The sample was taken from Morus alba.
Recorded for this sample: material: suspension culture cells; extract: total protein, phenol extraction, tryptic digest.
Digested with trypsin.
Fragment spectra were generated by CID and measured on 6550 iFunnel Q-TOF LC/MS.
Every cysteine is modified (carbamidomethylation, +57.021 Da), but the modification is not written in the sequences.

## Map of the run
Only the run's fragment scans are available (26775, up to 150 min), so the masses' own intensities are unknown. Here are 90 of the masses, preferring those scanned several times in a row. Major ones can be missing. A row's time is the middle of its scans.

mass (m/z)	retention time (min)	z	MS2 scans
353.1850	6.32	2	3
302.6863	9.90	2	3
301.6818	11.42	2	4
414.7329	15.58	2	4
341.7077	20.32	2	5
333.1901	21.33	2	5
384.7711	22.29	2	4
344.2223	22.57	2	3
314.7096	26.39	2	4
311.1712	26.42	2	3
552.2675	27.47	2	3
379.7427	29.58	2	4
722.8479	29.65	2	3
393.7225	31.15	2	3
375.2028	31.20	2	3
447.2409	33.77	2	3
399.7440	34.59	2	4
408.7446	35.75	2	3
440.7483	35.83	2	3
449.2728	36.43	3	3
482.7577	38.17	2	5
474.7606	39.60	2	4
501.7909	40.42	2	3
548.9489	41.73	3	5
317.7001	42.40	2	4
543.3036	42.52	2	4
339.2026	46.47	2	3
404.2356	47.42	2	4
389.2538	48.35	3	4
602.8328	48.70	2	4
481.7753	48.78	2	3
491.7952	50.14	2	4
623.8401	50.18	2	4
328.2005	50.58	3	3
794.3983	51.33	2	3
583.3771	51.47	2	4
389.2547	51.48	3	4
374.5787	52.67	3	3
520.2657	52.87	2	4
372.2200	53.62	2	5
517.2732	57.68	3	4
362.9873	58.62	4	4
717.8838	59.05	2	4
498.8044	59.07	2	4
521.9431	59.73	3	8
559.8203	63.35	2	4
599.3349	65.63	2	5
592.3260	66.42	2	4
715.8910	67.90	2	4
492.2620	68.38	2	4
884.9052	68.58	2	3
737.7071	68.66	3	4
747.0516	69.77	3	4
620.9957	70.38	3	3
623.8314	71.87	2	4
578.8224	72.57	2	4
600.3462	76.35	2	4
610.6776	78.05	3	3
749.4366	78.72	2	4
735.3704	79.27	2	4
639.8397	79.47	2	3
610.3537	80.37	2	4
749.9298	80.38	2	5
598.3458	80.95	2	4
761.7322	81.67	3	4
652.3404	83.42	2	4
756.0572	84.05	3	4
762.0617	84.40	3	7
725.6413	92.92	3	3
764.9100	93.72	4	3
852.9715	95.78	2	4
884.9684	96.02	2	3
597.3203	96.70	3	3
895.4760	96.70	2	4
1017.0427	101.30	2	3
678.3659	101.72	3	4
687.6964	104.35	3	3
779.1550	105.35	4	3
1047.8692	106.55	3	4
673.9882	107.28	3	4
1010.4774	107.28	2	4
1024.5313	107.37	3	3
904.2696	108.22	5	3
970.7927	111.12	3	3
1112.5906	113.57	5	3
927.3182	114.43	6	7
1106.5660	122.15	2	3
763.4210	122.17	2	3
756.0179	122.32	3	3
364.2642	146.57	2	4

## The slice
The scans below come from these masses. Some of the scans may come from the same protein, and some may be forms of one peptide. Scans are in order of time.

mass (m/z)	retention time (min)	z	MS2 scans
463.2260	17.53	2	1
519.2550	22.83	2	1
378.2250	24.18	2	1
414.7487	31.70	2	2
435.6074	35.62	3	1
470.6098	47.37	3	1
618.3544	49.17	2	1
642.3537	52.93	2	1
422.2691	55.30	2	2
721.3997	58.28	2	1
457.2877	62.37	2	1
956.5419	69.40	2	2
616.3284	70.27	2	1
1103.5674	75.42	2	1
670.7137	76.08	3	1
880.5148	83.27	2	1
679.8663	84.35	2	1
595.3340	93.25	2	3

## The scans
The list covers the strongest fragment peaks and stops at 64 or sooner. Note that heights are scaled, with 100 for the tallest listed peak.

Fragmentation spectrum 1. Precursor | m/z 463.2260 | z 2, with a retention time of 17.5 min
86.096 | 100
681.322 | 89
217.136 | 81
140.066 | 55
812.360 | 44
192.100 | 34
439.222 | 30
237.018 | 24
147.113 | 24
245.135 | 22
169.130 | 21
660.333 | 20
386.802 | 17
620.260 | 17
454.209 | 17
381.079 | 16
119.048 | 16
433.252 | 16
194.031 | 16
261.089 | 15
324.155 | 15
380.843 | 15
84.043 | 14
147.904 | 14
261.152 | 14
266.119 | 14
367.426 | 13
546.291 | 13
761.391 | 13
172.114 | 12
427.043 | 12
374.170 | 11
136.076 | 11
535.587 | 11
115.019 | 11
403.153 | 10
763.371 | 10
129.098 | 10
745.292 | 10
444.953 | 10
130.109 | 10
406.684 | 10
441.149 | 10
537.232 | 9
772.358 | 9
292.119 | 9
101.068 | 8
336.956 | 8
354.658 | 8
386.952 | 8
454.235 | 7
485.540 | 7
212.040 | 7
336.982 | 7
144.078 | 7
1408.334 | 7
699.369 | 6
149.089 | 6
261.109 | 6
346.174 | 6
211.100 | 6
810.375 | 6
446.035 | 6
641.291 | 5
Marked peaks:
ion	m/z
y(1) +K	147.113
y(2) +N	261.152
y(5) +EYQ	681.322
y(6) +M	812.360
y(6)++	406.684
b(2) +LM	245.135
b(3) +E	374.170
b(4) +Y	537.232
a(2)	217.136
a(3)	346.174
imm(E-H2O)	84.043
imm(L/I)	86.096
imm(Y)	136.076
ID: LMEYQNK, 0.98
Source protein: Ferritin (L484_006935, W9QDL9, Morus notabilis)

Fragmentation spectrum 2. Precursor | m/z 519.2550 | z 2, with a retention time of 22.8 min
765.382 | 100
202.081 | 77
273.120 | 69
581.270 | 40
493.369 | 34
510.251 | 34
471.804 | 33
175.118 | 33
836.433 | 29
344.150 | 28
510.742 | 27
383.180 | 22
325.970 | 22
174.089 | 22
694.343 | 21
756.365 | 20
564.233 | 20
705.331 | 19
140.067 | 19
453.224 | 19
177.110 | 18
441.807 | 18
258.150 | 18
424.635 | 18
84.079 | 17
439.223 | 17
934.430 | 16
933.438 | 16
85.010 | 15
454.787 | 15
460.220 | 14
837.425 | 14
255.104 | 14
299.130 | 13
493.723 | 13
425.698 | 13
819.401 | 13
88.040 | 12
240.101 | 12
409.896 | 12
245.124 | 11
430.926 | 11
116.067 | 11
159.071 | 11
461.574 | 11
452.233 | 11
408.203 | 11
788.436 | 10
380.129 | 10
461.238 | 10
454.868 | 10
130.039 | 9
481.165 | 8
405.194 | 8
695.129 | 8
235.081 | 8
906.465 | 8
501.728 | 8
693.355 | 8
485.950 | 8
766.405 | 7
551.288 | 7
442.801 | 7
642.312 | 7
Marked peaks:
ion	m/z
y(1) +R	175.118
y(3) +NY	452.233
y(4) +E	581.270
y(5) +L	694.343
y(6) +A	765.382
y(7) +A	836.433
b(2) +NS	202.081
b(3) +A	273.120
b(4) +A	344.150
y(4)-NH3	564.233
y(7)-NH3	819.401
y(8)-H2O++	453.224
b(3)-H2O	255.104
b(5)-H2O	439.223
a(2)	174.089
a(3)	245.124
precursor-H2O++	510.251
precursor-NH3++	510.742
ID: NSAALENYR, 0.99
Source protein: pyruvate decarboxylase (L484_006154, W9S7M4, Morus notabilis)

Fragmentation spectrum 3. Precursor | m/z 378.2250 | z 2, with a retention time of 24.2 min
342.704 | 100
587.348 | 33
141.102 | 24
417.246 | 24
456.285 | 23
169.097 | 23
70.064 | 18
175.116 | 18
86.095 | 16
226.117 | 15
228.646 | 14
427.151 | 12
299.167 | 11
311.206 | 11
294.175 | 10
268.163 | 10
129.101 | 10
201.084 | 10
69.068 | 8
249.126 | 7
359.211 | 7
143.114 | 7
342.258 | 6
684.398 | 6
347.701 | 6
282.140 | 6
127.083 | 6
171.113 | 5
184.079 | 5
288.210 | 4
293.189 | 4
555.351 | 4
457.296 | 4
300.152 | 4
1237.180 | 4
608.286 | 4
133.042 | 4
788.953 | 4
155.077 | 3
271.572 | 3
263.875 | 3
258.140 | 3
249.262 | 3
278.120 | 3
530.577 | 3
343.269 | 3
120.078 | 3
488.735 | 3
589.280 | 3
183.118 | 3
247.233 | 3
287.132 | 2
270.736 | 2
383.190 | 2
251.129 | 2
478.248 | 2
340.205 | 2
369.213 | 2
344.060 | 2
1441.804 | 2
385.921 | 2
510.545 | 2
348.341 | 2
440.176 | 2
Marked peaks:
ion	m/z
y(1) +R	175.116
y(3) +IE	417.246
y(5) +GI	587.348
y(5)++	294.175
y(6) +P	684.398
y(6)++	342.704
b(2) +AP	169.097
b(3) +G	226.117
y(2)-NH3	287.132
a(2)	141.102
precursor-H2O++	369.213
GI internal	171.113
PGI internal	268.163
imm(P)	70.064
imm(L/I)	86.095
ID: APGIIER, 0.85
Source protein: ATP synthase subunit alpha (atp1, A0A411GRW3, Morus notabilis)

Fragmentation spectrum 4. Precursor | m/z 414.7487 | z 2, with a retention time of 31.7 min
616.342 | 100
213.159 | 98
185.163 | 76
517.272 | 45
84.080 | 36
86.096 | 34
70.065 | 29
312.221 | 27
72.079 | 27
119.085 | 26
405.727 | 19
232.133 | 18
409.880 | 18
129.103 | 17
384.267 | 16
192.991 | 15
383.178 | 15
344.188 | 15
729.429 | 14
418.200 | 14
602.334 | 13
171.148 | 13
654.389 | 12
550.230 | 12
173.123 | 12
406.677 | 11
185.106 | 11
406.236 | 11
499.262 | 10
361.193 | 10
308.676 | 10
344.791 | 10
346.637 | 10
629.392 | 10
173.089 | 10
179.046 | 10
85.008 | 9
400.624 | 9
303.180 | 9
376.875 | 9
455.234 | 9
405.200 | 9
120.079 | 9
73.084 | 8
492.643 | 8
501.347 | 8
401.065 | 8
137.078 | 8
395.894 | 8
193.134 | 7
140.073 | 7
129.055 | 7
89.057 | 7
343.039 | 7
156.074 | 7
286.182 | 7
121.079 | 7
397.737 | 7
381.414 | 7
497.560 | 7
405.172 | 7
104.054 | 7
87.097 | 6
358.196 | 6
Marked peaks:
ion	m/z
y(3) +AGR	303.180
y(4) +D	418.200
y(5) +V	517.272
y(6) +V	616.342
y(6)++	308.676
y(7) +L	729.429
b(2) +VL	213.159
b(7)	654.389
y(5)-H2O	499.262
a(2)	185.163
precursor-NH3++	406.236
imm(V)	72.079
imm(L/I)	86.096
ID: VLVVDAGR, 0.95
Source protein: ABC-type xenobiotic transporter (L484_001439, W9SEQ8, Morus notabilis)

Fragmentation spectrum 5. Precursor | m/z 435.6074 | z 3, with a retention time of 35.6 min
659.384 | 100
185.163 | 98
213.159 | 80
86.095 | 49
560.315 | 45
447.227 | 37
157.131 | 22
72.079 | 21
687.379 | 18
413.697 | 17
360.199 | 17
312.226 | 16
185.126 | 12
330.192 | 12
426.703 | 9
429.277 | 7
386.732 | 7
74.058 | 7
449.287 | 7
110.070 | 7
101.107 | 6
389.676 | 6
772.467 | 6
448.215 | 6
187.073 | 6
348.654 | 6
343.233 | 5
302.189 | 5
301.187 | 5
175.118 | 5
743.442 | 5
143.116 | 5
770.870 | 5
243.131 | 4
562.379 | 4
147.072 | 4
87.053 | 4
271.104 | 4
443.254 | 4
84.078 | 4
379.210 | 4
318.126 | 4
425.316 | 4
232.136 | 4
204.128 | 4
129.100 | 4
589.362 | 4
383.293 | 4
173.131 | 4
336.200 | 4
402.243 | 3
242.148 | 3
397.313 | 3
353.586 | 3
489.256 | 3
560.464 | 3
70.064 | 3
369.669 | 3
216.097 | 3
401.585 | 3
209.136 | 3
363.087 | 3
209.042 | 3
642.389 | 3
Marked peaks:
ion	m/z
y(3) +PGK	301.187
y(4) +K	429.277
y(6) +NV	642.389
y(7) +T	743.442
b(3) +HVV	336.200
b(4) +L	449.287
b(5) +I	562.379
a(2)	209.136
imm(P)	70.064
imm(V)	72.079
imm(L/I)	86.095
imm(K)	101.107
imm(H)	110.070
ID: HVVLITNVKPGK, 0.95
Source protein: Putative methionine--tRNA ligase (L484_011249, W9RLU8, Morus notabilis)

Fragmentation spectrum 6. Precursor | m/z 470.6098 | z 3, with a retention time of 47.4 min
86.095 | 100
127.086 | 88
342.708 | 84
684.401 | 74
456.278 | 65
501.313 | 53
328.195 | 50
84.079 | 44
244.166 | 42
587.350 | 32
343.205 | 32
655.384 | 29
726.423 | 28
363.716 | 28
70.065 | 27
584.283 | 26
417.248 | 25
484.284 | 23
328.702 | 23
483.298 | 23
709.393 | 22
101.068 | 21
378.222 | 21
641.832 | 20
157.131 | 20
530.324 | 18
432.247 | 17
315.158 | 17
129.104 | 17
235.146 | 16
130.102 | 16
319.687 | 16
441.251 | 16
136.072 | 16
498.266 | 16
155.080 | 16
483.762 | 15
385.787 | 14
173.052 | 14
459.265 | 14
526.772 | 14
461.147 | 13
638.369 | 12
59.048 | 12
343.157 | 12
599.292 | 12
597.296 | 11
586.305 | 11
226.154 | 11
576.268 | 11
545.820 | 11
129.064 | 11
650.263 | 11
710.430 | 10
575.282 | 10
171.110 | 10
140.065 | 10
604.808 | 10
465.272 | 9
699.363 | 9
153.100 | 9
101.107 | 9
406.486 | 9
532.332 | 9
Against scan 3, this peptide measures about 654.37 Da heavier. Shared peaks include that scan's y(3), y(5), y(6) and y(6)++.
Marked peaks:
ion	m/z
y(3) +IER	417.248
y(4) +I	530.324
y(5) +G	587.350
y(6) +P	684.401
y(6)++	342.708
y(7)++ +A	378.222
b(4)	484.284
b(5) +K[Carbamyl]	655.384
b(5)++	328.195
b(6) +A	726.423
b(6)++	363.716
b(5)-NH3	638.369
b(5)-NH3++	319.687
b(6)-NH3	709.393
PG-CO internal	127.086
PG internal	155.080
imm(P)	70.065
imm(L/I)	86.095
ID: RVEVK[Carbamyl]APGIIER, 0.90
Source protein: ATP synthase subunit alpha (atp1, A0A411GRW3, Morus notabilis)

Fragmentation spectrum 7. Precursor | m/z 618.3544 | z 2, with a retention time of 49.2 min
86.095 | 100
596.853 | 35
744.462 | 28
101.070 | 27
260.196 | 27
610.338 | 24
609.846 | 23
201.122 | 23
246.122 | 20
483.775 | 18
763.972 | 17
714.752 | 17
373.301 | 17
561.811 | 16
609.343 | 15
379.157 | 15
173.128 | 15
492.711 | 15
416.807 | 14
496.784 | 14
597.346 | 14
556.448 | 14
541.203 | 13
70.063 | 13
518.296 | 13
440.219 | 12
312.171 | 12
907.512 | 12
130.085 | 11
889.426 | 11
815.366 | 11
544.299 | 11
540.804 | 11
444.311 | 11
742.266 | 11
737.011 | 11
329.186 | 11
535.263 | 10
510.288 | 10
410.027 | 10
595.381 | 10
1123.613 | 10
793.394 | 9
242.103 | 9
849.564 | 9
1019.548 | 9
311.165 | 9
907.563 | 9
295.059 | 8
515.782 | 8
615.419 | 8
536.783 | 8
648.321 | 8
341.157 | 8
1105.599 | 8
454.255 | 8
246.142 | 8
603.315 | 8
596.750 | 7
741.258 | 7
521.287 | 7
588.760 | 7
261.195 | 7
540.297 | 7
Marked peaks:
ion	m/z
y(2) +LK	260.196
y(4) +AI	444.311
y(5) +K[Carbamyl]	615.419
y(6) +E	744.462
y(7) +Y	907.512
y(8)++ +Q	518.296
y(9)++ +S	561.811
b(2) +IS	201.122
b(3) +Q	329.186
y(1)-NH3	130.085
y(9)-NH3	1105.599
b(3)-H2O	311.165
b(9)-NH3++	536.783
a(2)	173.128
precursor-H2O++	609.343
precursor-NH3++	609.846
imm(L/I)	86.095
imm(Q)	101.070
ID: ISQYEK[Carbamyl]AILK, 0.90
Source protein: ATP synthase subunit alpha (atp1, A0A411GRW3, Morus notabilis)

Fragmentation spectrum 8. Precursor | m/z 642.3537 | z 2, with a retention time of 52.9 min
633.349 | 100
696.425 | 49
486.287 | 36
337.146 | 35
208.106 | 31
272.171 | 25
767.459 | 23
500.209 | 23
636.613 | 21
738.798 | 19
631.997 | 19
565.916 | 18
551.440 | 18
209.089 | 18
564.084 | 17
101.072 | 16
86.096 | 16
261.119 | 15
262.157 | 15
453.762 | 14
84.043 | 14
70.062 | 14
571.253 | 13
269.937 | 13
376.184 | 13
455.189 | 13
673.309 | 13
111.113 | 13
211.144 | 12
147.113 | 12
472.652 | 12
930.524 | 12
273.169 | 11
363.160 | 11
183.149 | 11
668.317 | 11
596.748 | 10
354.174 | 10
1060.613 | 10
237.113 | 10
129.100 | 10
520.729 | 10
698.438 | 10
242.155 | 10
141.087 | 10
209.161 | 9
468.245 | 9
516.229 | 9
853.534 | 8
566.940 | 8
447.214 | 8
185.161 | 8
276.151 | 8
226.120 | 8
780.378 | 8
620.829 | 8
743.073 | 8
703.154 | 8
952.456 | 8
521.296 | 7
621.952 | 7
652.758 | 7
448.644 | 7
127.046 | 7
Marked peaks:
ion	m/z
y(1) +K	147.113
y(2) +E	276.151
y(4) +PI	486.287
y(6) +PL	696.425
y(7) +A	767.459
y(8) +Y	930.524
b(2) +QP	226.120
b(3) +Q	354.174
y(1)-H2O	129.100
b(2)-H2O	208.106
b(2)-NH3	209.089
b(3)-NH3	337.146
b(4)-NH3	500.209
b(5)-NH3	571.253
a(1)	101.072
precursor-H2O++	633.349
PL-CO internal	183.149
PL internal	211.144
imm(P)	70.062
imm(E-H2O)	84.043
imm(L/I)	86.096
ID: QPQYAPLPIEK, 0.99
Source protein: ATP synthase subunit alpha (atp1, A0A411GRW3, Morus notabilis)

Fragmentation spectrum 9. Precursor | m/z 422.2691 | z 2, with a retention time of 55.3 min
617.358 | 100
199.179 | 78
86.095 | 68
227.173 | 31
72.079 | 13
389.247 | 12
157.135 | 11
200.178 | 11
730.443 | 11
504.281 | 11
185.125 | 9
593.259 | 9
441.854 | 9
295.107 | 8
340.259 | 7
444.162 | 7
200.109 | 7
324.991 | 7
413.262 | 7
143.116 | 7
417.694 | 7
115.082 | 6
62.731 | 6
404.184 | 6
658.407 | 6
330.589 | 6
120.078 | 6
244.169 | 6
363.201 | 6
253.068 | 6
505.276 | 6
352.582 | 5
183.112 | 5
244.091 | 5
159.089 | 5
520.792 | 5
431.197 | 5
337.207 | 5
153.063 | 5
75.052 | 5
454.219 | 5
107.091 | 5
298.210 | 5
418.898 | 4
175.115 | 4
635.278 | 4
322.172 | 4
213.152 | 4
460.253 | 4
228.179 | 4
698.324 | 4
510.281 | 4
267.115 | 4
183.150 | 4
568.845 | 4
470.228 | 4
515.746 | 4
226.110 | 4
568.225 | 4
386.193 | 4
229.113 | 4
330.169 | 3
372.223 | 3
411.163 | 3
Marked peaks: no assignments
ID: unassigned

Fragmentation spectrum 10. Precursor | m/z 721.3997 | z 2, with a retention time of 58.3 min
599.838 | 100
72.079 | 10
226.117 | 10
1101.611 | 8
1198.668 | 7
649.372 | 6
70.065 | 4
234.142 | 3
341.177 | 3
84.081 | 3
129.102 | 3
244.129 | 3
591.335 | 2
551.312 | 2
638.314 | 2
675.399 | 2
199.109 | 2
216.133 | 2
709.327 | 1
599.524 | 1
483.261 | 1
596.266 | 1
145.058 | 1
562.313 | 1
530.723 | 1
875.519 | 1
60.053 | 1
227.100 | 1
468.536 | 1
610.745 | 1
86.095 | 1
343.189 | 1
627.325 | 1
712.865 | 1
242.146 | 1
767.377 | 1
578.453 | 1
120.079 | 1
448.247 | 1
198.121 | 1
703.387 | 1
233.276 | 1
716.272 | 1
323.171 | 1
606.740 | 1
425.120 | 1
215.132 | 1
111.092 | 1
Marked peaks:
ion	m/z
y(2) +SK	234.142
y(5) +QTV	562.313
y(6) +L	675.399
y(8) +TV	875.519
y(10) +PE	1101.611
y(10)++	551.312
y(11) +P	1198.668
y(11)++	599.838
y(12)++ +V	649.372
b(3) +GSV	244.129
b(4) +P	341.177
y(1)-H2O	129.102
b(3)-H2O	226.117
b(4)-H2O	323.171
a(3)	216.133
imm(P)	70.065
imm(V)	72.079
imm(K-NH3)	84.081
imm(L/I)	86.095
ID: GSVPPETVLQTVSK, 0.99
Source protein: Copper transport protein ATOX1 (L484_018316, W9QGD7, Morus notabilis)

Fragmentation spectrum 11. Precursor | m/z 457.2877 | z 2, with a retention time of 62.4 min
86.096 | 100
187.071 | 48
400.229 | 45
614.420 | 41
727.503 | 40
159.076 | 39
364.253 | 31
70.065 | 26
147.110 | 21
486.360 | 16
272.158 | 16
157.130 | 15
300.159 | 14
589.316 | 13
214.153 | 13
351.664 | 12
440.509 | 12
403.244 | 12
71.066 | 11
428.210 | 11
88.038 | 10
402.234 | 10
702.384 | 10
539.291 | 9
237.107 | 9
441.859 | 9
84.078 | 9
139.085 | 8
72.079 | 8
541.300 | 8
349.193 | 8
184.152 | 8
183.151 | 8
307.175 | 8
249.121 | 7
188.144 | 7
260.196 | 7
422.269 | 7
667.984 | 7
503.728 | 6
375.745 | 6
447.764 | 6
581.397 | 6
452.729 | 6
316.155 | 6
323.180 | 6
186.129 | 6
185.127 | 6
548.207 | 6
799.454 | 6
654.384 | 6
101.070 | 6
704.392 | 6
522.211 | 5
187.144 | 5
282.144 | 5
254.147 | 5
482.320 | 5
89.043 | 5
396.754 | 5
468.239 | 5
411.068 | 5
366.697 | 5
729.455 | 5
Marked peaks:
ion	m/z
y(1) +K	147.110
y(2) +I	260.196
y(4) +LL	486.360
y(6) +EN	729.455
b(2) +AL	185.127
b(4) +EN	428.210
b(5) +L	541.300
b(6) +L	654.384
a(2)	157.130
imm(L/I)	86.096
ID: ALENLLIK, 0.95
Source protein: Thioredoxin domain-containing protein (L484_003633, W9R3C2, Morus notabilis)

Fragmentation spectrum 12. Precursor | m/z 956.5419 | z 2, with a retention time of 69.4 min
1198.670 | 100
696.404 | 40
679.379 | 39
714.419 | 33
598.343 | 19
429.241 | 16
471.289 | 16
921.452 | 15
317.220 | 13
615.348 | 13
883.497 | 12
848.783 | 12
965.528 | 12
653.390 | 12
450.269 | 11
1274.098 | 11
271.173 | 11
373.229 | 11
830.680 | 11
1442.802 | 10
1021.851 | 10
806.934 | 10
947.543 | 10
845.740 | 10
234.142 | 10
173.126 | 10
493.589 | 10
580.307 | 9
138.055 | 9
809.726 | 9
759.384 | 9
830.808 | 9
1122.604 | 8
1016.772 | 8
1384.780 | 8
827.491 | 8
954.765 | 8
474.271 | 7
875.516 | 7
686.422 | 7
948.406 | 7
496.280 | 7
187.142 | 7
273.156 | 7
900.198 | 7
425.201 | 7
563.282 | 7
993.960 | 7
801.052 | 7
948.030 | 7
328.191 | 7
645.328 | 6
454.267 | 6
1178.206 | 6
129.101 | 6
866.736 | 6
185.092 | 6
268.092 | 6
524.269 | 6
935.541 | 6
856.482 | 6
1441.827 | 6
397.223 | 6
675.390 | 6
Marked peaks: no assignments
ID: unknown

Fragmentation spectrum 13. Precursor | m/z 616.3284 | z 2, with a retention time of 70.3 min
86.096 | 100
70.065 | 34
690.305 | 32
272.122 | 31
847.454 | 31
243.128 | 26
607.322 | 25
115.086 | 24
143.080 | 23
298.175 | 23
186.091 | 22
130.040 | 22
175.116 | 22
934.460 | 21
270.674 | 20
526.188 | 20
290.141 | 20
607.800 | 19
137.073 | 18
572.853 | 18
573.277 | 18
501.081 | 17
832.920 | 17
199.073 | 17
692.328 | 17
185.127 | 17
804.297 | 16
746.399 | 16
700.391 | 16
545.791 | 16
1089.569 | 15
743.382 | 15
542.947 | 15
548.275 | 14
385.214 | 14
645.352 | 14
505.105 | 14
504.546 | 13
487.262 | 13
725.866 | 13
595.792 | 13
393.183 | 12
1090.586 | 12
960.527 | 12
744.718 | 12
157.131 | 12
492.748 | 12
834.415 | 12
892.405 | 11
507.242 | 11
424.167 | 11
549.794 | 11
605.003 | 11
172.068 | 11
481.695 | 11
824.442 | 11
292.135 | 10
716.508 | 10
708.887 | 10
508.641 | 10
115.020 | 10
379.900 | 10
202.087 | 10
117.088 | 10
Marked peaks:
ion	m/z
y(1) +R	175.116
y(2) +S[Formyl]	290.141
y(5) +LLE	645.352
y(6) +T	746.399
y(7) +T	847.454
y(8) +L	960.527
y(9) +E	1089.569
b(2) +AA	143.080
b(3) +E	272.122
b(7)	700.391
a(2)	115.086
precursor-H2O++	607.322
imm(L/I)	86.096
ID: AAELTTLLES[Formyl]R, 0.90
Source protein: ATP synthase subunit alpha (atp1, A0A411GRW3, Morus notabilis)

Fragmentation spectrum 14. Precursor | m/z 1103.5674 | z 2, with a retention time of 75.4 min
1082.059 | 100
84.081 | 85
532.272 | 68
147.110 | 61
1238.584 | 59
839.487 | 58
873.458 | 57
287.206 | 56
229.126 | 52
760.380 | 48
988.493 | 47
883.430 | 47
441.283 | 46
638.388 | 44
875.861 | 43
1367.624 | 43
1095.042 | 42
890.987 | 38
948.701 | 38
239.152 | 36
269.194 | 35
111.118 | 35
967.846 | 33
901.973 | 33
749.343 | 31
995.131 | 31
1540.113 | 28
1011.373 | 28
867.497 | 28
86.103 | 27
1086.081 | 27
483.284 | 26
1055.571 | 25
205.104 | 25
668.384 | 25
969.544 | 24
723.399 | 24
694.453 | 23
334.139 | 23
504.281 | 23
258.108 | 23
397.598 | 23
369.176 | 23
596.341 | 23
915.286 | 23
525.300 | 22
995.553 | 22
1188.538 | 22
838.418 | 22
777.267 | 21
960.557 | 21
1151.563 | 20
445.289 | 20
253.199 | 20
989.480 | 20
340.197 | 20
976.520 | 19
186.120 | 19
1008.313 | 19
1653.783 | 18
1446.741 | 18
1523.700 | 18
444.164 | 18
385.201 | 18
Marked peaks:
ion	m/z
y(1) +K	147.110
y(4) +EQQ	532.272
y(6) +DI	760.380
y(7) +I	873.458
y(8) +D	988.493
y(9) +Y	1151.563
y(10) +S	1238.584
y(11) +E	1367.624
y(13) +GV	1523.700
y(15)++ +LE	883.430
b(4)	441.283
b(8)	839.487
b(10) +ES	1055.571
b(13) +YDI	1446.741
b(7)-NH3	723.399
precursor-NH3++	1095.042
imm(K-NH3)	84.081
ID: VLGK[Carbamyl]LEGVESYDIDIEQQK, 0.90
Source protein: Copper transport protein ATOX1 (L484_018316, W9QGD7, Morus notabilis)

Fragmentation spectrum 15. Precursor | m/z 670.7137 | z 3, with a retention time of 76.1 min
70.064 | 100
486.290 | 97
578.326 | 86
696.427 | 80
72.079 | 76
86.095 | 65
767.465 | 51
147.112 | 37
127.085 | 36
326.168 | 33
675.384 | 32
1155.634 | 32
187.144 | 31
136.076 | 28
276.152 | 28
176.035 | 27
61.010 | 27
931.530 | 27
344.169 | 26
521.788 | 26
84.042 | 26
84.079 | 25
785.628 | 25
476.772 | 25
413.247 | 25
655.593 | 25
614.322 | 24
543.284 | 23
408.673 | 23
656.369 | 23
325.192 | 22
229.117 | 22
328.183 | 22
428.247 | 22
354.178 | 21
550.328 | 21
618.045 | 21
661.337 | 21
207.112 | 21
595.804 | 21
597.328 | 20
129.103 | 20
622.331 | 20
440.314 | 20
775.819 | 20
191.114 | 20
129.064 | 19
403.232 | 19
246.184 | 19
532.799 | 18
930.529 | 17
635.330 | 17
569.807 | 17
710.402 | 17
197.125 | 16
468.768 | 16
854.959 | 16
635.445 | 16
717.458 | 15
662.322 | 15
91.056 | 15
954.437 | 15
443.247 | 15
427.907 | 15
Relative to scan 8, this peptide measures about 726.43 Da heavier. Recurring here: scan 8's y(1), y(2), y(4), y(6), y(7) and y(8).
Marked peaks:
ion	m/z
y(1) +K	147.112
y(2) +E	276.152
y(4) +PI	486.290
y(6) +PL	696.427
y(7) +A	767.465
y(8) +Y	930.529
y(10) +PQ	1155.634
y(10)++	578.326
b(4)	443.247
b(7)++ +LK[Carbamyl]Q	428.247
b(8)++ +P	476.772
b(10)++ +QY	622.331
y(1)-H2O	129.103
y(10)-NH3++	569.807
b(2)-H2O	197.125
b(3)-H2O	326.168
b(6)-NH3	710.402
a(2)	187.144
EV internal	229.117
LK[Carbamyl]Q internal	413.247
imm(P)	70.064
imm(V)	72.079
imm(E-H2O)	84.042
imm(L/I)	86.095
imm(Y)	136.076
ID: LTEVLK[Carbamyl]QPQYAPLPIEK, 0.90
Source protein: ATP synthase subunit alpha (atp1, A0A411GRW3, Morus notabilis)

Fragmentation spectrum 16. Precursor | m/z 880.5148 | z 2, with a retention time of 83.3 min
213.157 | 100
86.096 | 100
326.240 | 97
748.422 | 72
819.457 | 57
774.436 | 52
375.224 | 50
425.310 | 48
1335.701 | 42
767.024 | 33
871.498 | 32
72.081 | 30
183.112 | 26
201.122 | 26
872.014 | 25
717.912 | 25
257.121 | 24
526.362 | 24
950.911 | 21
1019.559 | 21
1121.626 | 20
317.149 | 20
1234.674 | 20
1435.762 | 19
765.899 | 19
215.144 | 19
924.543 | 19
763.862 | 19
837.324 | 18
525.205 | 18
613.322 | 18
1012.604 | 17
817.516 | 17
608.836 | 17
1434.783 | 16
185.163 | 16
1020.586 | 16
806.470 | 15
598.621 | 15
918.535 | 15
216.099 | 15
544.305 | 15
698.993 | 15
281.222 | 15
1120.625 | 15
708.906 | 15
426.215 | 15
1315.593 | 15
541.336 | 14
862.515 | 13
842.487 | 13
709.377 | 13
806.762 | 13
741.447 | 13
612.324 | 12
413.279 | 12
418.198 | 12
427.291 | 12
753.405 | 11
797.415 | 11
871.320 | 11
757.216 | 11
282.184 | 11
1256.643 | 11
Marked peaks:
ion	m/z
y(3) +LDK	375.224
y(6) +PLY	748.422
y(7) +A	819.457
y(8) +V	918.535
y(9) +T	1019.559
y(10) +T	1120.625
y(11) +N	1234.674
y(12) +T	1335.701
y(13) +V	1434.783
y(14)++ +I	774.436
b(2) +VL	213.157
b(3) +I	326.240
b(4) +V	425.310
b(5) +T	526.362
b(7) +NT	741.447
b(8) +T	842.487
b(10) +VA	1012.604
y(11)-H2O++	608.836
y(13)-NH3++	709.377
b(9)-NH3	924.543
a(2)	185.163
precursor-H2O++	871.498
precursor-NH3++	872.014
VT-H2O internal	183.112
VT internal	201.122
TN internal	216.099
LIVT internal	427.291
imm(V)	72.081
imm(L/I)	86.096
y(10) isotope	1121.626
ID: VLIVTNTTVAPLYLDK, 0.99
Source protein: 3-dehydroquinate synthase, chloroplastic (L484_026650, W9SKI7, Morus notabilis)

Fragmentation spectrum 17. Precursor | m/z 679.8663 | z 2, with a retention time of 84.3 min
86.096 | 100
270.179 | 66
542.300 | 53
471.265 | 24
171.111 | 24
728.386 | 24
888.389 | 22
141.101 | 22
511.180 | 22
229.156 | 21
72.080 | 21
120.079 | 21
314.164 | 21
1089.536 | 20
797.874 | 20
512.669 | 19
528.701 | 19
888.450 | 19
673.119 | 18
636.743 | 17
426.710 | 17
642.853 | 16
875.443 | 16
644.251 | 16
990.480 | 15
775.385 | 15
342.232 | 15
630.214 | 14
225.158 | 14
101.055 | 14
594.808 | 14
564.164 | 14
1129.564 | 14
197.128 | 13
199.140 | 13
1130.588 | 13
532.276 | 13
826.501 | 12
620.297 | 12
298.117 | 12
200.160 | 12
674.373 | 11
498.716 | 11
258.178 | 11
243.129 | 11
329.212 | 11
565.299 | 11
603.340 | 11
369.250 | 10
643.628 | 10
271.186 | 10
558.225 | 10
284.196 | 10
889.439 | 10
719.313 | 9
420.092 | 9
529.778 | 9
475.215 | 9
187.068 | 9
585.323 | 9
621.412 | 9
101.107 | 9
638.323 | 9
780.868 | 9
Marked peaks:
ion	m/z
y(4)	471.265
y(5) +A	542.300
y(6) +W	728.386
y(7) +F	875.443
y(8) +D	990.480
y(9) +V	1089.536
y(10)++ +V	594.808
b(2) +GL	171.111
b(3) +V	270.179
b(4) +V	369.250
b(8)	888.450
imm(V)	72.080
imm(L/I)	86.096
imm(F)	120.079
ID: GLVVDFWAPQAR, 0.99
Source protein: Glycosyltransferase (L484_018527, W9S3Q8, Morus notabilis)

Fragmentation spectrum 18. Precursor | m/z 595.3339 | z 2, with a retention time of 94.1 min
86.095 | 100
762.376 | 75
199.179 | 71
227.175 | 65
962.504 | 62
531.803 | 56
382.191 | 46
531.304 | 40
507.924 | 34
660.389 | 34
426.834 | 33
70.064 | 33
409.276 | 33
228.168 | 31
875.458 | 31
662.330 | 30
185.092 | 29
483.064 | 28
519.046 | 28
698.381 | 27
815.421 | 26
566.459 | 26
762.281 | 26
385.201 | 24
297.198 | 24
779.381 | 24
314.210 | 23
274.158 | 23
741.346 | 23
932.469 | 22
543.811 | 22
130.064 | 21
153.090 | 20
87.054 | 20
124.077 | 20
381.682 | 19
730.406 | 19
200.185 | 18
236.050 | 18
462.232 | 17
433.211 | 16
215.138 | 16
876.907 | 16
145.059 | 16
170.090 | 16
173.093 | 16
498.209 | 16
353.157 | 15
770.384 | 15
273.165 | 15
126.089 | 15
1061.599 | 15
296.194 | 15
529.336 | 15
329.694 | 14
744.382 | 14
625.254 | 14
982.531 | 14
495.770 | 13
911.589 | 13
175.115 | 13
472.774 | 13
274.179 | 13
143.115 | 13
Marked peaks:
ion	m/z
y(1) +R	175.115
y(6)	762.376
y(7) +L	875.458
y(8) +S	962.504
b(2) +LL	227.175
b(3) +S	314.210
y(6)-H2O	744.382
b(3)-H2O	296.194
b(4)-H2O	409.276
a(2)	199.179
imm(P)	70.064
imm(L/I)	86.095
ID: LLSLPDFLDR picked at isotope +1, 0.50
Source protein: Putative arsenical pump-driving ATPase (L484_013040, W9SYC9, Morus notabilis), if the peptide is right

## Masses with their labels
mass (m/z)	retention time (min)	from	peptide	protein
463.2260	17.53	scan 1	LMEYQNK	Ferritin (W9QDL9)
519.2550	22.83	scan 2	NSAALENYR	pyruvate decarboxylase (W9S7M4)
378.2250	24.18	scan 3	APGIIER	atp1
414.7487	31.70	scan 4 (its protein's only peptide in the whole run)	VLVVDAGR	ABC-type xenobiotic transporter (W9SEQ8) (rests on one peptide)
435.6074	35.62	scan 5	HVVLITNVKPGK	Putative methionine--tRNA ligase (W9RLU8)
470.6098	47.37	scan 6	RVEVK[Carbamyl]APGIIER	atp1
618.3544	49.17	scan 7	ISQYEK[Carbamyl]AILK	atp1
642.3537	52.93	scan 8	QPQYAPLPIEK	atp1
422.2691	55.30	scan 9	unassigned	-
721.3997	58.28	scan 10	GSVPPETVLQTVSK	Copper transport protein ATOX1 (W9QGD7)
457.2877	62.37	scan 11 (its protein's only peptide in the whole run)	ALENLLIK	Thioredoxin domain-containing protein (W9R3C2) (rests on one peptide)
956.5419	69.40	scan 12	unassigned	-
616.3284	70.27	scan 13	AAELTTLLES[Formyl]R	atp1
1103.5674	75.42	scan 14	VLGK[Carbamyl]LEGVESYDIDIEQQK	Copper transport protein ATOX1 (W9QGD7)
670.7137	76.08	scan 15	LTEVLK[Carbamyl]QPQYAPLPIEK	atp1
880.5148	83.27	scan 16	VLIVTNTTVAPLYLDK	3-dehydroquinate synthase, chloroplastic (W9SKI7)
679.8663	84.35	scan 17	GLVVDFWAPQAR	Glycosyltransferase (W9S3Q8)
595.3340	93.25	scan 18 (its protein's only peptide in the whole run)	LLSLPDFLDR picked at isotope +1 (uncertain)	Putative arsenical pump-driving ATPase (W9SYC9), if the peptide is right (rests on one peptide)

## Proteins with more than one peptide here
- Scans 3, 6, 7, 8, 13 and 15: 6 peptides of ATP synthase subunit alpha (atp1, A0A411GRW3, Morus notabilis). These scans cover residues 7-17, 130-141, 427-443 and 464-473 of its 509 residues.
- Scans 10 and 14: 2 peptides of Copper transport protein ATOX1 (L484_018316, W9QGD7, Morus notabilis). These scans cover residues 23-41 and 46-59 of its 106 residues.